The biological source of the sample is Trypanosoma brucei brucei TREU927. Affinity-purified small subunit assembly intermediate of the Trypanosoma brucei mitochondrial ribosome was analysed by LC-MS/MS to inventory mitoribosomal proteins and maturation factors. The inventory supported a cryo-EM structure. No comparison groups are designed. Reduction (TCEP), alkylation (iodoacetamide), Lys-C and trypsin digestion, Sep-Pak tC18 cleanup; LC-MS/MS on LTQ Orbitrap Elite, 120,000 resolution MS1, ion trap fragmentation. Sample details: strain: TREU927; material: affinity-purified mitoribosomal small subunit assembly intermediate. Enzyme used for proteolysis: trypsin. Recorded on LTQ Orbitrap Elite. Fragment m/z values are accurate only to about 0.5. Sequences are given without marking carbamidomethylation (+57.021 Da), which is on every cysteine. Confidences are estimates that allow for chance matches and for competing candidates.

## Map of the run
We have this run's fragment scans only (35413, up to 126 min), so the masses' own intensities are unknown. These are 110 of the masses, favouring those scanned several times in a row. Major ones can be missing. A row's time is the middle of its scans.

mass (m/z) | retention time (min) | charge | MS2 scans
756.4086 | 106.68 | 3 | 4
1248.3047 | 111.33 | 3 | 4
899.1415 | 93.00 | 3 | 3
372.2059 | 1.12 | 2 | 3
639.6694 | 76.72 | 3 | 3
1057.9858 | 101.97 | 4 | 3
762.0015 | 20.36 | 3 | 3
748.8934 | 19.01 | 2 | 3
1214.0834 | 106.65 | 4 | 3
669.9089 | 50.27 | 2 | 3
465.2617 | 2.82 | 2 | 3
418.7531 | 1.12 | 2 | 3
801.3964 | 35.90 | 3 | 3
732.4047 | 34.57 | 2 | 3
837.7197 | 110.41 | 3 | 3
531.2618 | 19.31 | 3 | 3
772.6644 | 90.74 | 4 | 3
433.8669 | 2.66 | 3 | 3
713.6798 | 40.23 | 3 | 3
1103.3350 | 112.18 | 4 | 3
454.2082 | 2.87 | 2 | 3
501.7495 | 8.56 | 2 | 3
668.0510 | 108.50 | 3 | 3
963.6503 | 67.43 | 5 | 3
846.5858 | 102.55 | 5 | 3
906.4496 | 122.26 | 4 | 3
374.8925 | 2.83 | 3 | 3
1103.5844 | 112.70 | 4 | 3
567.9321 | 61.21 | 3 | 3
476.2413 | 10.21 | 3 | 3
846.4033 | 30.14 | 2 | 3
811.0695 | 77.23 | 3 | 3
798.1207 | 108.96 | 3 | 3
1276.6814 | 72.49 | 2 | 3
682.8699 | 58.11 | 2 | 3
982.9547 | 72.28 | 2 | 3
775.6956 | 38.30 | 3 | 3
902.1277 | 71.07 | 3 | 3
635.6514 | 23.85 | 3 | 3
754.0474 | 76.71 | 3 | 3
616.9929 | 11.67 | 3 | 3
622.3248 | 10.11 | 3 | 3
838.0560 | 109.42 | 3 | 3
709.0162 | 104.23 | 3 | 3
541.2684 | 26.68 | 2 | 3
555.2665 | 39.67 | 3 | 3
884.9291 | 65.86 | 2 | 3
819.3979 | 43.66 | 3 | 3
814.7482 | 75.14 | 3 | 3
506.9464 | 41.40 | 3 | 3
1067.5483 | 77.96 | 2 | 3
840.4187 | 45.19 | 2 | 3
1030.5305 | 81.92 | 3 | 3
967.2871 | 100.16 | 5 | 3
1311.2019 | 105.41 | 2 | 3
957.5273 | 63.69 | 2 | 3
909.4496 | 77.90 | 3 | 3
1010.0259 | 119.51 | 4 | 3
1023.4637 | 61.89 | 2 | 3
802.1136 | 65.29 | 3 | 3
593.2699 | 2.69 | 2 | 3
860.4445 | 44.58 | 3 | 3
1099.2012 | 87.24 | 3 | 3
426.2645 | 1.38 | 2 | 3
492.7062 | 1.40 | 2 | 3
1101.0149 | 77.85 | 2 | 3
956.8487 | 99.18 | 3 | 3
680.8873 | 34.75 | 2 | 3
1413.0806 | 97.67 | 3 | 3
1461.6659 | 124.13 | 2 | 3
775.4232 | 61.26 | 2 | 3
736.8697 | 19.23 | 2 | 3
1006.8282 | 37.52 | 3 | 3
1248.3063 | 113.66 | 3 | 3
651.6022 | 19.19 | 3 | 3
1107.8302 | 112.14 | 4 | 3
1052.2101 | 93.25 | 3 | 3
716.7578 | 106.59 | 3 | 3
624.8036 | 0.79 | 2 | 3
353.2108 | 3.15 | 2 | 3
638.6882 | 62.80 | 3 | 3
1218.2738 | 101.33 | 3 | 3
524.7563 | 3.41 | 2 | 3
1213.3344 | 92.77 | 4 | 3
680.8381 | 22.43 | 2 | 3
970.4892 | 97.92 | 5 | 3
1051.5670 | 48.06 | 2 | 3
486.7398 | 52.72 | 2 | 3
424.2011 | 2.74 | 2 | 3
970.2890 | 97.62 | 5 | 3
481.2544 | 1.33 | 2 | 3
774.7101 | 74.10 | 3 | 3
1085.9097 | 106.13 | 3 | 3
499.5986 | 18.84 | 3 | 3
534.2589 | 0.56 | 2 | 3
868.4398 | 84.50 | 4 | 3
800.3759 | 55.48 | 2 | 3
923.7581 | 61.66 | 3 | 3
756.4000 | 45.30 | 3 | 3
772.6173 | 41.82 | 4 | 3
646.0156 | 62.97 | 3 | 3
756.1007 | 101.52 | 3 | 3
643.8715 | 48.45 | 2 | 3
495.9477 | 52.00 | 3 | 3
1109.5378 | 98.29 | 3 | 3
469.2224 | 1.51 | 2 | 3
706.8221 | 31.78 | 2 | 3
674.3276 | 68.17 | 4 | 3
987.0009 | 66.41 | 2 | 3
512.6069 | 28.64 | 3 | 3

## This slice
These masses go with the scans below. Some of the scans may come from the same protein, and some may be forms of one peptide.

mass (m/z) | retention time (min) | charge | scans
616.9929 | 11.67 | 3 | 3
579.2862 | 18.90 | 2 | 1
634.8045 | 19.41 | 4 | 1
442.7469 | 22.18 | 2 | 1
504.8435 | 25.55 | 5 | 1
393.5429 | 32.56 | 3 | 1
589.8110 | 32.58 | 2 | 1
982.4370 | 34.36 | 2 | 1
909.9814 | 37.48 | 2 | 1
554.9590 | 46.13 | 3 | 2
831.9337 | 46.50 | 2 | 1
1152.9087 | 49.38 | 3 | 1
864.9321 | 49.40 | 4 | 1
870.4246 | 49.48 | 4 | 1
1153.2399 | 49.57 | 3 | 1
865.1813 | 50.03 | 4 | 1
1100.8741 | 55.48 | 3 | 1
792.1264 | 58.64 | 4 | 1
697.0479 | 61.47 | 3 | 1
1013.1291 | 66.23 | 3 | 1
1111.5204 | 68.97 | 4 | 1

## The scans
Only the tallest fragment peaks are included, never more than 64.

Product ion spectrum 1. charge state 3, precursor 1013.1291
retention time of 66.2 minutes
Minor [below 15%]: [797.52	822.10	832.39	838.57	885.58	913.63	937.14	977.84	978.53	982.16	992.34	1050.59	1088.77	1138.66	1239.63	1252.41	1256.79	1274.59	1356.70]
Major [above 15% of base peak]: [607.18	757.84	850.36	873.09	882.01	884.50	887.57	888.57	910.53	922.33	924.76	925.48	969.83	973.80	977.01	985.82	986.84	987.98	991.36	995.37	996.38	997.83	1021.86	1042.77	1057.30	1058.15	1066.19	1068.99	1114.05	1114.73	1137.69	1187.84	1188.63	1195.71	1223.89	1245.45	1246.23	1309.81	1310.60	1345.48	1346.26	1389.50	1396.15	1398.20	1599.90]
Sequence: SCTAEDFNAAQDQTELQFALSHITDPK [very strong, 99%]
From: Glutathione-S-transferase/glutaredoxin, putative (Tb07.28B13.560, Q57WG5)
Peaks accounted for: y7 at 797.52 | y8 at 910.53 | y16^2 at 922.33 | b8 at 925.48 | b9-18 or y26-18^3 at 978.53 | y18^2 at 1021.86 | y19^2 at 1057.30 | y20^2 at 1114.05 | y21^2 at 1187.84 | b11 at 1195.71 | y11-17 at 1239.63 | y22^2 at 1245.45 | y11 at 1256.79 | y23^2 at 1309.81 | y24^2 at 1345.48 | y25^2 at 1396.15 | y14 at 1599.90

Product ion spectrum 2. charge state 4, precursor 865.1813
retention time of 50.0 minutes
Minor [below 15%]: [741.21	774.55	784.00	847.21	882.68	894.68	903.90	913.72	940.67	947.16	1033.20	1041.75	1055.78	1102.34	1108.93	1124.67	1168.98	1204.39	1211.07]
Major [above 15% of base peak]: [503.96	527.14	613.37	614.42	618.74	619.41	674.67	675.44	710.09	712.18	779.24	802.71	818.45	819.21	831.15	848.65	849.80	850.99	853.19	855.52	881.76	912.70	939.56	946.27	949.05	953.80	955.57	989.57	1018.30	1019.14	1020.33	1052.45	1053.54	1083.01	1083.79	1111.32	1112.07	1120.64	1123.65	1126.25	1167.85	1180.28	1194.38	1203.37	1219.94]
Sequence: RVEVEPGDGIALGEGSETIEAEPN(deam)IPTMHVGPR [weak, 40%]; or RVEVEPGDGIALGEGSETIEAEPNIPTMHVGPR selected as M+1 [very weak, 35%]
The extra dalton could be deamidation or an isotope peak.
From: Potassium voltage-gated channel, putative (Tb10.61.0090, Q387P8), if the peptide is right
Peaks accounted for, taking the likeliest candidate: b5 at 613.37 | b5 13C at 614.42 | b14^2 at 712.18 | b16^2 at 784.00 | b17^2 at 848.65 | y16^2 at 881.76 | y8 at 894.68 | b9 at 939.56 | b9 13C at 940.67 | b19^2 at 955.57 | y19^2 at 1018.30 | b10 at 1052.45 | b10 13C at 1053.54 | b21^2 at 1055.78 | y20^2 at 1083.01 | y21^2 or b22-18^2 at 1111.32 | b11 at 1123.65 | b11 13C at 1124.67 | y22^2 at 1167.85 | y23^2 at 1203.37

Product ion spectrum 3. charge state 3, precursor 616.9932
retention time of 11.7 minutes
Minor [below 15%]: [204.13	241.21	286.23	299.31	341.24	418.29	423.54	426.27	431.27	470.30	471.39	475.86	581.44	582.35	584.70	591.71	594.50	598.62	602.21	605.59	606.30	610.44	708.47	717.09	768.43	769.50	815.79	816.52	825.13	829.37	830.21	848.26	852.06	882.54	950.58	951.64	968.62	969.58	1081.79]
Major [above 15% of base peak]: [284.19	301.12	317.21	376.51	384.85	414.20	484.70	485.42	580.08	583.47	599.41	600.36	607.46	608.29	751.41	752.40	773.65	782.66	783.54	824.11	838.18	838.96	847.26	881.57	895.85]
Sequence: REPLNAAESIPPRNER [very strong, 99%]
From: Potassium voltage-gated channel, putative (Tb10.61.0090, Q387P8)
Peaks accounted for: b2 at 286.23 | b6^2 at 341.24 | y11^3 at 414.20 | y3 at 418.29 | b9-18^2 or y8-18^2 at 475.86 | y8^2 or b9^2 at 484.70 | a5 at 582.35 | b5 at 610.44 | y6-17 at 751.41 | y6 at 768.43 | b14^2 or y14-18^2 at 773.65 | y14^2 at 782.66 | b15^2 at 838.18 | y15^2 at 847.26 | y7 or b8 at 881.57 | b9-18 or y8-18 at 950.58 | y8 or b9 at 968.62 | b10 at 1081.79

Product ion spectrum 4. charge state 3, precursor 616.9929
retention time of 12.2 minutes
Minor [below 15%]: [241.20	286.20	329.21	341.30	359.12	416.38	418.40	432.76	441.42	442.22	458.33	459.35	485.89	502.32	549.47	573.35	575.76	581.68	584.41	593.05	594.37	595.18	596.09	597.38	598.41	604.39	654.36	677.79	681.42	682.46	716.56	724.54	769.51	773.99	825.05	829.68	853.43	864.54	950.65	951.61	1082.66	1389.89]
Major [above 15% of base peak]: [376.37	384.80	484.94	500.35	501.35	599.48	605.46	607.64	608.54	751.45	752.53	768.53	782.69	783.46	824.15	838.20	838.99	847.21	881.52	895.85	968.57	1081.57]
Same precursor as scan 3. Recurring here: that scan's b2, b6^2, b10, b15^2, y3, y6, y14^2 and y15^2.
Sequence: REPLNAAESIPPRNER [very strong, 99%]
From: Potassium voltage-gated channel, putative (Tb10.61.0090, Q387P8)
Peaks accounted for: b2 at 286.20 | b6^2 at 341.30 | y6^2 at 384.80 | y3 at 418.40 | b8^2 or y7^2 at 441.42 | y8^2 or b9^2 at 484.94 | y9^2 at 549.47 | y5-17 at 654.36 | b6 at 681.42 | b13^2 at 716.56 | a7 at 724.54 | y6-17 at 751.45 | y6 at 768.53 | y6 13C at 769.51 | y14^2 at 782.69 | b15^2 at 838.20 | y15^2 at 847.21 | y7 or b8 at 881.52 | y8 or b9 at 968.57 | b10 at 1081.57 | b10 13C at 1082.66

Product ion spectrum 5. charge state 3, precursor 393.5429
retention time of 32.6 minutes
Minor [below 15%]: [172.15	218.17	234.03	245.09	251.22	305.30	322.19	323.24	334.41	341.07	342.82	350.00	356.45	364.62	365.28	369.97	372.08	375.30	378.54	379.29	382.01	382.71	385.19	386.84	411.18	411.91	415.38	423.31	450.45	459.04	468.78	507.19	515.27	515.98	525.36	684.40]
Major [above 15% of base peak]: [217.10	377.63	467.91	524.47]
Sequence: MLIHNFTFR [very strong, 99%]
From: Potassium voltage-gated channel, putative (Tb10.61.0090, Q387P8)
Peaks accounted for: a2 at 217.10 | b2 at 245.09 | y2 at 322.19 | y6^2 at 411.18 | y3 at 423.31 | y7^2 at 467.91 | y8-18^2 at 515.27 | y8^2 at 524.47

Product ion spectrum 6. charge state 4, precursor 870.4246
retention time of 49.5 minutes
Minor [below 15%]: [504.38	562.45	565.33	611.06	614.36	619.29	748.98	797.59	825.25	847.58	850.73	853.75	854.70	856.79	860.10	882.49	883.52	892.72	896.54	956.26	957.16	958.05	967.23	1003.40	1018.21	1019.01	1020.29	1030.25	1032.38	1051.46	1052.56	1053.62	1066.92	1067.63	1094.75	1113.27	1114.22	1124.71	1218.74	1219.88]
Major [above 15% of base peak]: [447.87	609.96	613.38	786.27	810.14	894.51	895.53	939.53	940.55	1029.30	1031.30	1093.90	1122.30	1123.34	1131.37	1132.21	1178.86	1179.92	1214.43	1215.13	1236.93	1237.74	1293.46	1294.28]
Sequence: RVEVEPGDGIALGEGSETIEAEPNIPTMHVGPR plus a sodium ion in place of a proton (+21.982 Da), site not determined [strong, 90%]
From: Potassium voltage-gated channel, putative (Tb10.61.0090, Q387P8)
Peaks accounted for: y8^2 at 447.87 | y9^2 at 504.38 | b11^2 at 562.45 | y5 at 565.33 | y11^2 at 609.96 | b5 at 613.38 | b5 13C at 614.36 | y22^3 at 786.27 | y7 at 797.59 | y23^3 at 810.14 | y24^3 at 847.58 | b8 at 882.49 | b8 13C at 883.52 | y8 at 894.51 | y8 13C at 895.53 | b9 at 939.53 | b9 13C at 940.55 | y28^3 at 956.26 | y17^2 at 957.16 | y19^2 at 1029.30 | b20^2 at 1031.30 | b10 at 1052.56 | b10 13C at 1053.62 | b21^2 at 1066.92 | y20^2 at 1093.90 | y21-18^2 at 1113.27 | y21^2 at 1122.30 | b22^2 at 1131.37 | y22^2 at 1178.86 | y23^2 at 1214.43 | y11 at 1218.74 | y11 13C at 1219.88 | b24^2 at 1236.93 | b25^2 at 1293.46

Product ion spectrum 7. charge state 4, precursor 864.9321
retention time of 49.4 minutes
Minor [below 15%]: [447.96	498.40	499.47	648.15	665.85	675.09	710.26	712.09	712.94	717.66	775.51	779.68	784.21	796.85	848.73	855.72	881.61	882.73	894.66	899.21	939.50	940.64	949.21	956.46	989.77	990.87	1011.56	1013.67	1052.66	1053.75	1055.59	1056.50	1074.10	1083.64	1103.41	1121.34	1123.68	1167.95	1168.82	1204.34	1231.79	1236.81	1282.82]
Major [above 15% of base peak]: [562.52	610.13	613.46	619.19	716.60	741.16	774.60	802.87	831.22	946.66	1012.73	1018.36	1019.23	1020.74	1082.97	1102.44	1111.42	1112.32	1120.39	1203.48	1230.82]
Relative to scan 6, this peptide measures about 21.97 Da lighter. Shared peaks include that scan's b5, b9, b10, b11^2, y8 and y8^2. Shifted by that mass, divided by the ion's charge: that scan's b21^2 to 1055.59, b22^2 to 1120.39, y19^2 to 1018.36, y21^2 to 1111.42, y23^2 to 1203.48.
Sequence: RVEVEPGDGIALGEGSETIEAEPNIPTMHVGPR [very strong, 99%]
From: Potassium voltage-gated channel, putative (Tb10.61.0090, Q387P8)
Peaks accounted for: y8^2 at 447.96 | b11^2 at 562.52 | b5 at 613.46 | b14^2 at 712.09 | b16^2 at 784.21 | b17^2 at 848.73 | y16^2 at 881.61 | y8 at 894.66 | b18^2 at 899.21 | b9 at 939.50 | y18^2 at 989.77 | y19^2 at 1018.36 | b10 at 1052.66 | b21^2 at 1055.59 | y21^2 at 1111.42 | b22^2 at 1120.39 | b11 at 1123.68 | b23^2 at 1168.82 | y23^2 at 1203.48 | b12 at 1236.81

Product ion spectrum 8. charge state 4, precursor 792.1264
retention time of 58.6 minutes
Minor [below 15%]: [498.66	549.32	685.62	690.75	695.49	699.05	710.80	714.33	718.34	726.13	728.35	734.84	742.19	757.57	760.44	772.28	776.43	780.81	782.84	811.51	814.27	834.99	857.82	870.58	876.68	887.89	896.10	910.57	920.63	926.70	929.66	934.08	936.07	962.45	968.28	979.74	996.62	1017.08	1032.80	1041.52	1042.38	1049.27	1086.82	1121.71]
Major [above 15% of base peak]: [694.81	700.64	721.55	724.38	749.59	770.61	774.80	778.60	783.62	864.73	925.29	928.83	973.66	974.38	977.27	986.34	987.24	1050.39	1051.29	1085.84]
Compared with scan 1, the neutral mass is about 128.11 Da heavier. Shared peaks include that scan's b8. Shifted by that mass, divided by the ion's charge: that scan's y16^2 to 986.34 (y17^2 here), y18^2 to 1085.84 (y19^2 here).
Sequence: SCTAEDFNAAQDQTELQFALSHITDPKK [strong, 90%]
From: Glutathione-S-transferase/glutaredoxin, putative (Tb07.28B13.560, Q57WG5)
Peaks accounted for: b5 at 549.32 | b14^2 at 770.61 | y14^2 at 814.27 | y15^2 at 864.73 | b8 at 925.29 | y16^2 at 928.83 | y17^2 at 986.34 | y18^2 or b10-17 at 1050.39 | y19^2 at 1085.84

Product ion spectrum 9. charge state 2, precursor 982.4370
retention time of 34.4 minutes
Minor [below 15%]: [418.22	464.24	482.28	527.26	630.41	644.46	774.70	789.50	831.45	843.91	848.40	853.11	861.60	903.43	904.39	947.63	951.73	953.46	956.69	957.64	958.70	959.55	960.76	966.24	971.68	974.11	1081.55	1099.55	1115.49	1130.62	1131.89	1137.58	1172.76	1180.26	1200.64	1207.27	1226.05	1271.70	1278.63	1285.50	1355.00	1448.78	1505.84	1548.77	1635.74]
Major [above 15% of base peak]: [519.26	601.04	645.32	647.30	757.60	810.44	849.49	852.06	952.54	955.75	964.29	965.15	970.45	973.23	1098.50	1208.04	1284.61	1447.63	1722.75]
Sequence: QLSSTYWQCYQTNER [very strong, 99%]
From: Potassium voltage-gated channel, putative (Tb10.61.0090, Q387P8)
Peaks accounted for: y3 at 418.22 | y4 at 519.26 | y5-17 at 630.41 | y5 at 647.30 | y6 at 810.44 | b7-18 at 848.40 | b7-17 at 849.49 | y7 at 970.45 | precursor-18^2 at 973.23 | y8 at 1098.50 | y8 13C at 1099.55 | b9-17 at 1137.58 | y9 at 1284.61 | y9 13C at 1285.50 | y10 at 1447.63 | y10 13C at 1448.78 | y11 at 1548.77 | y12 at 1635.74 | y13 at 1722.75

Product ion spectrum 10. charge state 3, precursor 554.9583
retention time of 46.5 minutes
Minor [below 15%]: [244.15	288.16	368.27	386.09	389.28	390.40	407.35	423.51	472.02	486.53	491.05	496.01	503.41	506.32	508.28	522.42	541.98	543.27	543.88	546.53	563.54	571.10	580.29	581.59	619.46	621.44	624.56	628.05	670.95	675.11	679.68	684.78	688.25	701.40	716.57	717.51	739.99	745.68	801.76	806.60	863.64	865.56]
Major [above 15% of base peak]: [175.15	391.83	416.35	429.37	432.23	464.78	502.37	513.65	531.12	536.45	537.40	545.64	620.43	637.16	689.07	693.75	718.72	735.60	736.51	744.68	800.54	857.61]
Sequence: HALTITYGADGFQLR [very strong, 99%]
From: Potassium voltage-gated channel, putative (Tb10.61.0090, Q387P8)
Peaks accounted for: y1 at 175.15 | y2 at 288.16 | y3 at 416.35 | b4 or y8-18^2 at 423.51 | b8^2 at 429.37 | y8^2 at 432.23 | b9^2 at 464.78 | b10^2 at 522.42 | b5 at 536.45 | b11-18^2 at 541.98 | y4 at 563.54 | b6-18 at 619.46 | y5 at 620.43 | y5 13C at 621.44 | b12^2 at 624.56 | b6 at 637.16 | y6 at 735.60 | y6 13C at 736.51 | b7 at 800.54 | y7 at 806.60 | b8 at 857.61 | y8 at 863.64

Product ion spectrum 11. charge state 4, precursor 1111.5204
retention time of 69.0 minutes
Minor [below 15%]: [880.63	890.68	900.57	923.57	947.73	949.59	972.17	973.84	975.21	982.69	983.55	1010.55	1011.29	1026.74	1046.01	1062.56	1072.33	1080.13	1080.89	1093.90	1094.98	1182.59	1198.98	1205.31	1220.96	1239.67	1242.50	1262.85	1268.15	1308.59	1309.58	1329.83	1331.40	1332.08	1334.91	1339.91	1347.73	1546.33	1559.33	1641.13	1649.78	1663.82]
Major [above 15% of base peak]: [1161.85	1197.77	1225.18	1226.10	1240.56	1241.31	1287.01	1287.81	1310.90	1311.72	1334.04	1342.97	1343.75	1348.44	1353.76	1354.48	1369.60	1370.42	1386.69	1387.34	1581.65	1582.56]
Sequence: CGMDAGPGHVVTRNSRSNEVMPLLGTATDENDQLLQWMSR [weak, 40%]
From: Uncharacterized protein (Tb11.52.0015, Q382N8), if the peptide is right
Peaks accounted for: y18^2 or b30-18^3 at 1046.01 | b12 at 1182.59 | b25-18^2 at 1309.58 | y23^2 at 1331.40 | b26^2 at 1369.60

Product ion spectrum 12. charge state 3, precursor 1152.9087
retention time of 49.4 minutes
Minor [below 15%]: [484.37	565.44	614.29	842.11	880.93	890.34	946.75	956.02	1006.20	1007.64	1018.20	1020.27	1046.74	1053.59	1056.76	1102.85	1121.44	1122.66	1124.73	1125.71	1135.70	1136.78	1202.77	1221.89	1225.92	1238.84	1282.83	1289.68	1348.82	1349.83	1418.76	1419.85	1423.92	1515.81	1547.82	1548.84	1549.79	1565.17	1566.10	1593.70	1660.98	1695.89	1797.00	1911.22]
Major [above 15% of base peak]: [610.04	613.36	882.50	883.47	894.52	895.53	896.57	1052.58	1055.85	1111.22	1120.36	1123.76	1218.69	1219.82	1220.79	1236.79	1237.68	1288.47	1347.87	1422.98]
The same neutral mass as scan 7, in a different charge state and at about the same time. Shared peaks include scan 7's b5, b10, b11, b12, b21^2, b22^2, y8 and y19^2.
Sequence: RVEVEPGDGIALGEGSETIEAEPNIPTMHVGPR [very strong, 99%]
From: Potassium voltage-gated channel, putative (Tb10.61.0090, Q387P8)
Peaks accounted for: b4 at 484.37 | y5 at 565.44 | y11^2 or b12-18^2 at 610.04 | b5 at 613.36 | b5 13C at 614.29 | b8 at 882.50 | b8 13C at 883.47 | y8 at 894.52 | y8 13C at 895.53 | y9 at 1007.64 | y19^2 at 1018.20 | b20^2 at 1020.27 | b21-18^2 at 1046.74 | b10 at 1052.58 | b10 13C at 1053.59 | b21^2 at 1055.85 | y21^2 or b22-18^2 at 1111.22 | b22^2 at 1120.36 | b11 at 1123.76 | b11 13C at 1124.73 | y11 at 1218.69 | y11 13C at 1219.82 | b24^2 at 1225.92 | b12 at 1236.79 | b12 13C at 1237.68 | y25^2 at 1288.47 | y12 at 1347.87 | y12 13C at 1348.82 | y13 at 1418.76 | y28^2 at 1422.98 | y14 at 1547.82 | b30^2 at 1565.17 | y15 at 1660.98 | b17 at 1695.89 | b18 at 1797.00

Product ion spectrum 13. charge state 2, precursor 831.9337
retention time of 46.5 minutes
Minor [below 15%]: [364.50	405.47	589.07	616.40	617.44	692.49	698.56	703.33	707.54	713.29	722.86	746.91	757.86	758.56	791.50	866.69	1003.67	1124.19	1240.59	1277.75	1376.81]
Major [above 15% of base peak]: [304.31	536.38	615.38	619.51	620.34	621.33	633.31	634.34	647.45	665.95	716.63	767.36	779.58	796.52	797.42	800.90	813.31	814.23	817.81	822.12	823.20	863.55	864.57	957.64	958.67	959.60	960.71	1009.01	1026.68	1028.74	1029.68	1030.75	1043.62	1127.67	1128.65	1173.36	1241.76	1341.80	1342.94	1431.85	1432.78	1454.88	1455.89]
Same neutral mass as scan 10, in a different charge state and at about the same time. Shared peaks include scan 10's b5, y5 and y8.
Sequence: HALTITYGADGFQLR [very strong, 99%]
From: Potassium voltage-gated channel, putative (Tb10.61.0090, Q387P8)
Peaks accounted for: b3-18 at 304.31 | b5 at 536.38 | b6-18 at 619.51 | y5 at 620.34 | y5 13C at 621.33 | precursor-18^2 at 823.20 | y8 at 863.55 | y8 13C at 864.57 | y9 at 1026.68 | b10 at 1043.62 | y10 at 1127.67 | y10 13C at 1128.65 | y11 at 1240.59 | y12 at 1341.80 | y12 13C at 1342.94 | y13 at 1454.88

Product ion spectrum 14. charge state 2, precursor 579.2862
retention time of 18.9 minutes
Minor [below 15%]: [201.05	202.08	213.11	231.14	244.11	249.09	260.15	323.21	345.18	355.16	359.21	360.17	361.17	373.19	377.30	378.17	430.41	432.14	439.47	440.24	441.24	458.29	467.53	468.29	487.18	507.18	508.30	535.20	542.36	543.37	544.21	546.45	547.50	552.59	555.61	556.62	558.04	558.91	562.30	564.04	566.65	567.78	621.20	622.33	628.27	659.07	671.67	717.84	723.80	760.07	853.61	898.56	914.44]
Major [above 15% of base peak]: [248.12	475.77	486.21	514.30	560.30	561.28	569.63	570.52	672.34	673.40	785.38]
Sequence: SGDLLPTDDPK [very strong, 99%]
From: Glutathione-S-transferase/glutaredoxin, putative (Tb07.28B13.560, Q57WG5)
Peaks accounted for: y2 at 244.11 | b3 at 260.15 | a4 at 345.18 | b4-18 at 355.16 | y3 at 359.21 | b4 at 373.19 | a5 at 458.29 | b5-18 at 468.29 | b5 at 486.21 | b5 13C at 487.18 | y9^2 at 507.18 | precursor-18^2 at 570.52 | y6 at 672.34 | y6 13C at 673.40 | y7 at 785.38 | y8 at 898.56 | b9 at 914.44

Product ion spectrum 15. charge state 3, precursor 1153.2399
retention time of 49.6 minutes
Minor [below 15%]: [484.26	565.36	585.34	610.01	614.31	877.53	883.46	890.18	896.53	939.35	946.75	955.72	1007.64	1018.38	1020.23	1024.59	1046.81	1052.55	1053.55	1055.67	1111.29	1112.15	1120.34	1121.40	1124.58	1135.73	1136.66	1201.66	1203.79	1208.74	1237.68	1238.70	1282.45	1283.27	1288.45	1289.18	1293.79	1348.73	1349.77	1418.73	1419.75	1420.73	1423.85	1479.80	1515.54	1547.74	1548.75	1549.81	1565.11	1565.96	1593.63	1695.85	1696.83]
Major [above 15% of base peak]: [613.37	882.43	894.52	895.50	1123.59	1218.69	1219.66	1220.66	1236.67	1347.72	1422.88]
Sequence: RVEVEPGDGIALGEGSETIEAEPNIPTMHVGPR selected as M+1 [weak, 40%]; or RVEVEPGDGIALGEGSETIEAEPN(deam)IPTMHVGPR [very weak, 25%]
The extra dalton could be deamidation or an isotope peak.
From: Potassium voltage-gated channel, putative (Tb10.61.0090, Q387P8), if the peptide is right
Peaks accounted for, taking the likeliest candidate: b4 at 484.26 | y5 at 565.36 | a5 at 585.34 | y11^2 or b12-18^2 at 610.01 | b5 at 613.37 | b5 13C at 614.31 | y8-17 at 877.53 | b8 at 882.43 | b8 13C at 883.46 | y8 at 894.52 | y8 13C at 895.50 | b9 at 939.35 | b19^2 at 955.72 | y9 at 1007.64 | b20^2 at 1020.23 | a10 at 1024.59 | b10 at 1052.55 | b10 13C at 1053.55 | b21^2 at 1055.67 | b22^2 at 1120.34 | b11 at 1123.59 | b11 13C at 1124.58 | y11-17 at 1201.66 | y11 at 1218.69 | y11 13C at 1219.66 | b12 at 1236.67 | b12 13C at 1237.68 | y25^2 at 1288.45 | b13 at 1293.79 | y12 at 1347.72 | y12 13C at 1348.73 | y13 at 1418.73 | y13 13C at 1419.75 | y28^2 or b14 at 1422.88 | b15 at 1479.80 | y14 at 1547.74 | y14 13C at 1548.75 | b17 at 1695.85 | b17 13C at 1696.83

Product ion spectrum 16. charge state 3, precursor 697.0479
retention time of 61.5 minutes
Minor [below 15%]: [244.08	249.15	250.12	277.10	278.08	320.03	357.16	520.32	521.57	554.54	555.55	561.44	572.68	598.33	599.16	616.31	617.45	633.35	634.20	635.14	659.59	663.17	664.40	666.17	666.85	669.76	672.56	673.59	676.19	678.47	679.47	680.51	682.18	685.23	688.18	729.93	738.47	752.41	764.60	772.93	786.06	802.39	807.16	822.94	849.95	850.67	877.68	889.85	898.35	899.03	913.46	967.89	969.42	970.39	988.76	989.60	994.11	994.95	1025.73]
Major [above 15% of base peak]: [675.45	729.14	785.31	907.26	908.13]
Sequence: LYNEIIEATTIKPWLER [very strong, 99%]
From: Glutathione-S-transferase/glutaredoxin, putative (Tb07.28B13.560, Q57WG5)
Peaks accounted for: a2 at 249.15 | b2 at 277.10 | b4 at 520.32 | b5-17 at 616.31 | b5 at 633.35 | y11^2 at 672.56 | y12^2 at 729.14 | y13^2 at 785.31 | y14^2 at 849.95 | y15^2 at 907.26 | y16^2 at 988.76

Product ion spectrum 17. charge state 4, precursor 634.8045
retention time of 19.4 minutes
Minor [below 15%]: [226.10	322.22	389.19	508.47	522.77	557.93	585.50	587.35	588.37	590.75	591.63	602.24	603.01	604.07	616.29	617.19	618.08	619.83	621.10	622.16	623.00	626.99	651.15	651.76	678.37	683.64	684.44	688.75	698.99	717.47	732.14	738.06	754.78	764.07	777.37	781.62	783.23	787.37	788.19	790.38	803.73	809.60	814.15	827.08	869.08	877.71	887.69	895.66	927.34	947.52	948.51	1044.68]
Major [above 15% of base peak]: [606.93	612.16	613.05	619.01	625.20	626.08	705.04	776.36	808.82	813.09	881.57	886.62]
Sequence: LPDVCVVQVCDHM(ox)QHDQGVKR [very strong, 98%]
From: Potassium voltage-gated channel, putative (Tb10.61.0090, Q387P8)
Peaks accounted for: y5 at 587.35 | y11^2 at 683.64 | y17^3 at 705.04 | y18^3 at 738.06 | y12^2 at 764.07 | y19^3 or b13-18^2 at 776.36 | y14^2 at 877.71

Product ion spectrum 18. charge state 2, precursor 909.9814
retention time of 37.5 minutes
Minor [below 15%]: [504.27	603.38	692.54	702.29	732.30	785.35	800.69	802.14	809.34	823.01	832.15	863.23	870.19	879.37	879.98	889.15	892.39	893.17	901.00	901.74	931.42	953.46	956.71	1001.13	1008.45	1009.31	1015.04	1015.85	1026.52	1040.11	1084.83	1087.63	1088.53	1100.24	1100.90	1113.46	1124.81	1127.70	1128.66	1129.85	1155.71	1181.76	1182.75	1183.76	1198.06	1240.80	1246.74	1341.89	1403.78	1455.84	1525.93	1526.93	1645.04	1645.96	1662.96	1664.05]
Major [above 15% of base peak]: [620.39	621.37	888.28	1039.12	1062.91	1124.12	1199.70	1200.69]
Relative to scan 10, this peptide measures about 156.10 Da heavier. The peaks in common include scan 10's y5. Moved by the same mass: that scan's b5 to 692.54 (b6 here), b7 to 956.71 (b8 here).
Sequence: RHALTITYGADGFQLR [very strong, 99%]
From: Potassium voltage-gated channel, putative (Tb10.61.0090, Q387P8)
Peaks accounted for: y5-17 at 603.38 | y5 at 620.39 | y5 13C at 621.37 | b6 at 692.54 | y15^2 at 832.15 | precursor-18^2 at 901.00 | b8 at 956.71 | y9 at 1026.52 | y10 at 1127.70 | y10 13C at 1128.66 | b11-18 at 1181.76 | b11-17 at 1182.75 | b11-17 13C at 1183.76 | b11 at 1199.70 | b11 13C at 1200.69 | y11 at 1240.80 | y12 at 1341.89 | b13 at 1403.78 | y14 at 1525.93 | y14 13C at 1526.93 | y15-17 at 1645.96 | y15 at 1662.96 | y15 13C at 1664.05

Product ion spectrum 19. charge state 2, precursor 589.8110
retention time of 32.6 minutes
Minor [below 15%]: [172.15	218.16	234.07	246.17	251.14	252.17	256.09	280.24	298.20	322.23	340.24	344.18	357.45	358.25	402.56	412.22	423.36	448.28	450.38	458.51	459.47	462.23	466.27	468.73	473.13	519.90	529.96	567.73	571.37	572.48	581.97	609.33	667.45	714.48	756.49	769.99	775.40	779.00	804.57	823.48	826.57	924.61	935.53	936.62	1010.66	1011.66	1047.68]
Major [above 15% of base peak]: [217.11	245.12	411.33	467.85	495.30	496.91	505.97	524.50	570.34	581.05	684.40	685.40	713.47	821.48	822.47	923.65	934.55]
The same neutral mass as scan 5, at another charge and at about the same time. Shared peaks include scan 5's b2, y2, y3, y6^2, y7^2 and y8^2.
Sequence: MLIHNFTFR [very strong, 99%]
From: Potassium voltage-gated channel, putative (Tb10.61.0090, Q387P8)
Peaks accounted for: a2 at 217.11 | b2 at 245.12 | y2 at 322.23 | b3-18 at 340.24 | b3 at 358.25 | y6^2 at 411.33 | y3 at 423.36 | y7^2 at 467.85 | b4 at 495.30 | y8^2 at 524.50 | y4 at 570.34 | y4 13C at 571.37 | precursor-18^2 at 581.05 | b5 at 609.33 | y5-17 at 667.45 | y5 at 684.40 | y5 13C at 685.40 | b6 at 756.49 | y6 at 821.48 | y6 13C at 822.47 | y7 at 934.55 | y7 13C at 935.53 | y8 at 1047.68

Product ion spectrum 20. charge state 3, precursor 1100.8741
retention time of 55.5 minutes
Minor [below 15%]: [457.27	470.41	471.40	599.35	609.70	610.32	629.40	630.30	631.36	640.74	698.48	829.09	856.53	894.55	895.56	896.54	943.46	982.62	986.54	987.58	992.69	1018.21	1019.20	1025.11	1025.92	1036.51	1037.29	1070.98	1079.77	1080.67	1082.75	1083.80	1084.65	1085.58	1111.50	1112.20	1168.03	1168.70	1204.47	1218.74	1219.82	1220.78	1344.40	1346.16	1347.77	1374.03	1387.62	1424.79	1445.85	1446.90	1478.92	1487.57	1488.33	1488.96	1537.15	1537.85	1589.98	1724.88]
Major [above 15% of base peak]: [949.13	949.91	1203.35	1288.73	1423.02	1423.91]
Compared with scan 7, the neutral mass is about 156.10 Da lighter. Shared peaks include scan 7's y8, y19^2 and y23^2. Moved by the same mass: scan 7's b5 to 457.27 (b4 here), b12 to 1080.67 (b11 here).
Sequence: VEVEPGDGIALGEGSETIEAEPNIPTMHVGPR [strong, 90%]
From: Potassium voltage-gated channel, putative (Tb10.61.0090, Q387P8)
Peaks accounted for: b4 at 457.27 | y8 at 894.55 | y8 13C at 895.56 | y28^3 at 949.13 | y19^2 at 1018.21 | b11 at 1080.67 | y20^2 at 1082.75 | y22^2 at 1168.03 | y23^2 at 1203.35 | y11 at 1218.74 | y11 13C at 1219.82 | y12 at 1347.77 | y28^2 at 1423.02 | y29^2 at 1487.57

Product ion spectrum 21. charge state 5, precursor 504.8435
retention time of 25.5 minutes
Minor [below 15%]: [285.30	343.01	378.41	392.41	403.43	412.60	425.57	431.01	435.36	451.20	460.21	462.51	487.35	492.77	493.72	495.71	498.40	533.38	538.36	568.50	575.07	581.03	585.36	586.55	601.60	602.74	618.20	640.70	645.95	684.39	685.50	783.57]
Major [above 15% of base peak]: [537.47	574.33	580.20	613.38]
Sequence: LPDVCVVQVCDHMQHDQGVKR [strong, 90%]
From: Potassium voltage-gated channel, putative (Tb10.61.0090, Q387P8)
Peaks accounted for: y13^3 at 537.47 | y14-18^3 at 574.33 | y14^3 at 580.20 | b5 at 585.36 | b5 13C at 586.55 | y15^3 at 613.38 | b6 at 684.39 | b7 at 783.57

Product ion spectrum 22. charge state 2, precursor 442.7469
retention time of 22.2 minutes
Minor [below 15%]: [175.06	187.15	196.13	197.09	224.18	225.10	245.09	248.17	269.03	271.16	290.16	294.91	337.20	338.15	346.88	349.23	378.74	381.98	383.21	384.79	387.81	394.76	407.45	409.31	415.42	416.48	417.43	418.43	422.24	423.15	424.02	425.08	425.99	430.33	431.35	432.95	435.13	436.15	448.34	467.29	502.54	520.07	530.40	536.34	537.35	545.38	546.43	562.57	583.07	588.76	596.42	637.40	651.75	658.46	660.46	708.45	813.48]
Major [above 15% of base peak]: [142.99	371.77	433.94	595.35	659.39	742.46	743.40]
Sequence: AAFFVTTK [very strong, 99%]
From: Potassium voltage-gated channel, putative (Tb10.61.0090, Q387P8)
Peaks accounted for: b2 at 142.99 | y2 at 248.17 | b3 at 290.16 | y3 at 349.23 | y6^2 at 371.77 | y7^2 at 407.45 | y4-18 at 430.33 | precursor-18^2 at 433.94 | y4 at 448.34 | b5 at 536.34 | y5 at 595.35 | y5 13C at 596.42 | b6 at 637.40 | y6 at 742.46 | y6 13C at 743.40 | y7 at 813.48

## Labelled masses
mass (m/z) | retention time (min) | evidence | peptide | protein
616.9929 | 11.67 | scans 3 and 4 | REPLNAAESIPPRNER | Potassium voltage-gated channel, putative (Q387P8)
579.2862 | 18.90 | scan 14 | SGDLLPTDDPK | Tb07.28B13.560
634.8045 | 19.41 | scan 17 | LPDVCVVQVCDHM(ox)QHDQGVKR | Potassium voltage-gated channel, putative (Q387P8)
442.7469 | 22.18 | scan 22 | AAFFVTTK | Potassium voltage-gated channel, putative (Q387P8)
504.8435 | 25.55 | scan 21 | LPDVCVVQVCDHMQHDQGVKR | Potassium voltage-gated channel, putative (Q387P8)
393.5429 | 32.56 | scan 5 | MLIHNFTFR | Potassium voltage-gated channel, putative (Q387P8)
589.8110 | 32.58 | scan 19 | MLIHNFTFR | Potassium voltage-gated channel, putative (Q387P8)
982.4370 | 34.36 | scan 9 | QLSSTYWQCYQTNER | Potassium voltage-gated channel, putative (Q387P8)
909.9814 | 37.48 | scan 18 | RHALTITYGADGFQLR | Potassium voltage-gated channel, putative (Q387P8)
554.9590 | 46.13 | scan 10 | HALTITYGADGFQLR | Potassium voltage-gated channel, putative (Q387P8)
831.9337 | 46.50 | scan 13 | HALTITYGADGFQLR | Potassium voltage-gated channel, putative (Q387P8)
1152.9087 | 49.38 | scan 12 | RVEVEPGDGIALGEGSETIEAEPNIPTMHVGPR | Potassium voltage-gated channel, putative (Q387P8)
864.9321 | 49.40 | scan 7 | RVEVEPGDGIALGEGSETIEAEPNIPTMHVGPR | Potassium voltage-gated channel, putative (Q387P8)
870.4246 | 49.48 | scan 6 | RVEVEPGDGIALGEGSETIEAEPNIPTMHVGPR plus a sodium ion in place of a proton (+21.982 Da), site not determined | Potassium voltage-gated channel, putative (Q387P8)
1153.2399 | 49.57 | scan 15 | RVEVEPGDGIALGEGSETIEAEPNIPTMHVGPR selected as M+1 (only a guess) | Potassium voltage-gated channel, putative (Q387P8), if the peptide is right
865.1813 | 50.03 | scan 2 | RVEVEPGDGIALGEGSETIEAEPN(deam)IPTMHVGPR (only a guess) | Potassium voltage-gated channel, putative (Q387P8), if the peptide is right
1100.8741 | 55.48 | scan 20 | VEVEPGDGIALGEGSETIEAEPNIPTMHVGPR | Potassium voltage-gated channel, putative (Q387P8)
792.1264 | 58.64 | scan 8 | SCTAEDFNAAQDQTELQFALSHITDPKK | Tb07.28B13.560
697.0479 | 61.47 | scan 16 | LYNEIIEATTIKPWLER | Tb07.28B13.560
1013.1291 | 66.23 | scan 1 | SCTAEDFNAAQDQTELQFALSHITDPK | Tb07.28B13.560
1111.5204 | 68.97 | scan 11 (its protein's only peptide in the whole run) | CGMDAGPGHVVTRNSRSNEVMPLLGTATDENDQLLQWMSR (only a guess) | Uncharacterized protein (Q382N8), if the peptide is right (rests on one peptide)

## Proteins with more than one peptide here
- Scans 1, 8, 14 and 16: 4 peptides of Glutathione-S-transferase/glutaredoxin, putative (Tb07.28B13.560, Q57WG5). These scans cover residues 39-66, 226-236 and 283-299 of its 312 residues.
- Scans 3, 4, 5, 6, 7, 9, 10, 12, 13, 17, 18, 19, 20, 21 and 22: 9 peptides of Potassium voltage-gated channel, putative (Tb10.61.0090, Q387P8). These scans cover residues 123-158, 171-193, 239-247 and 251-299 of its 307 residues. Scans 2 and 15 may belong here too.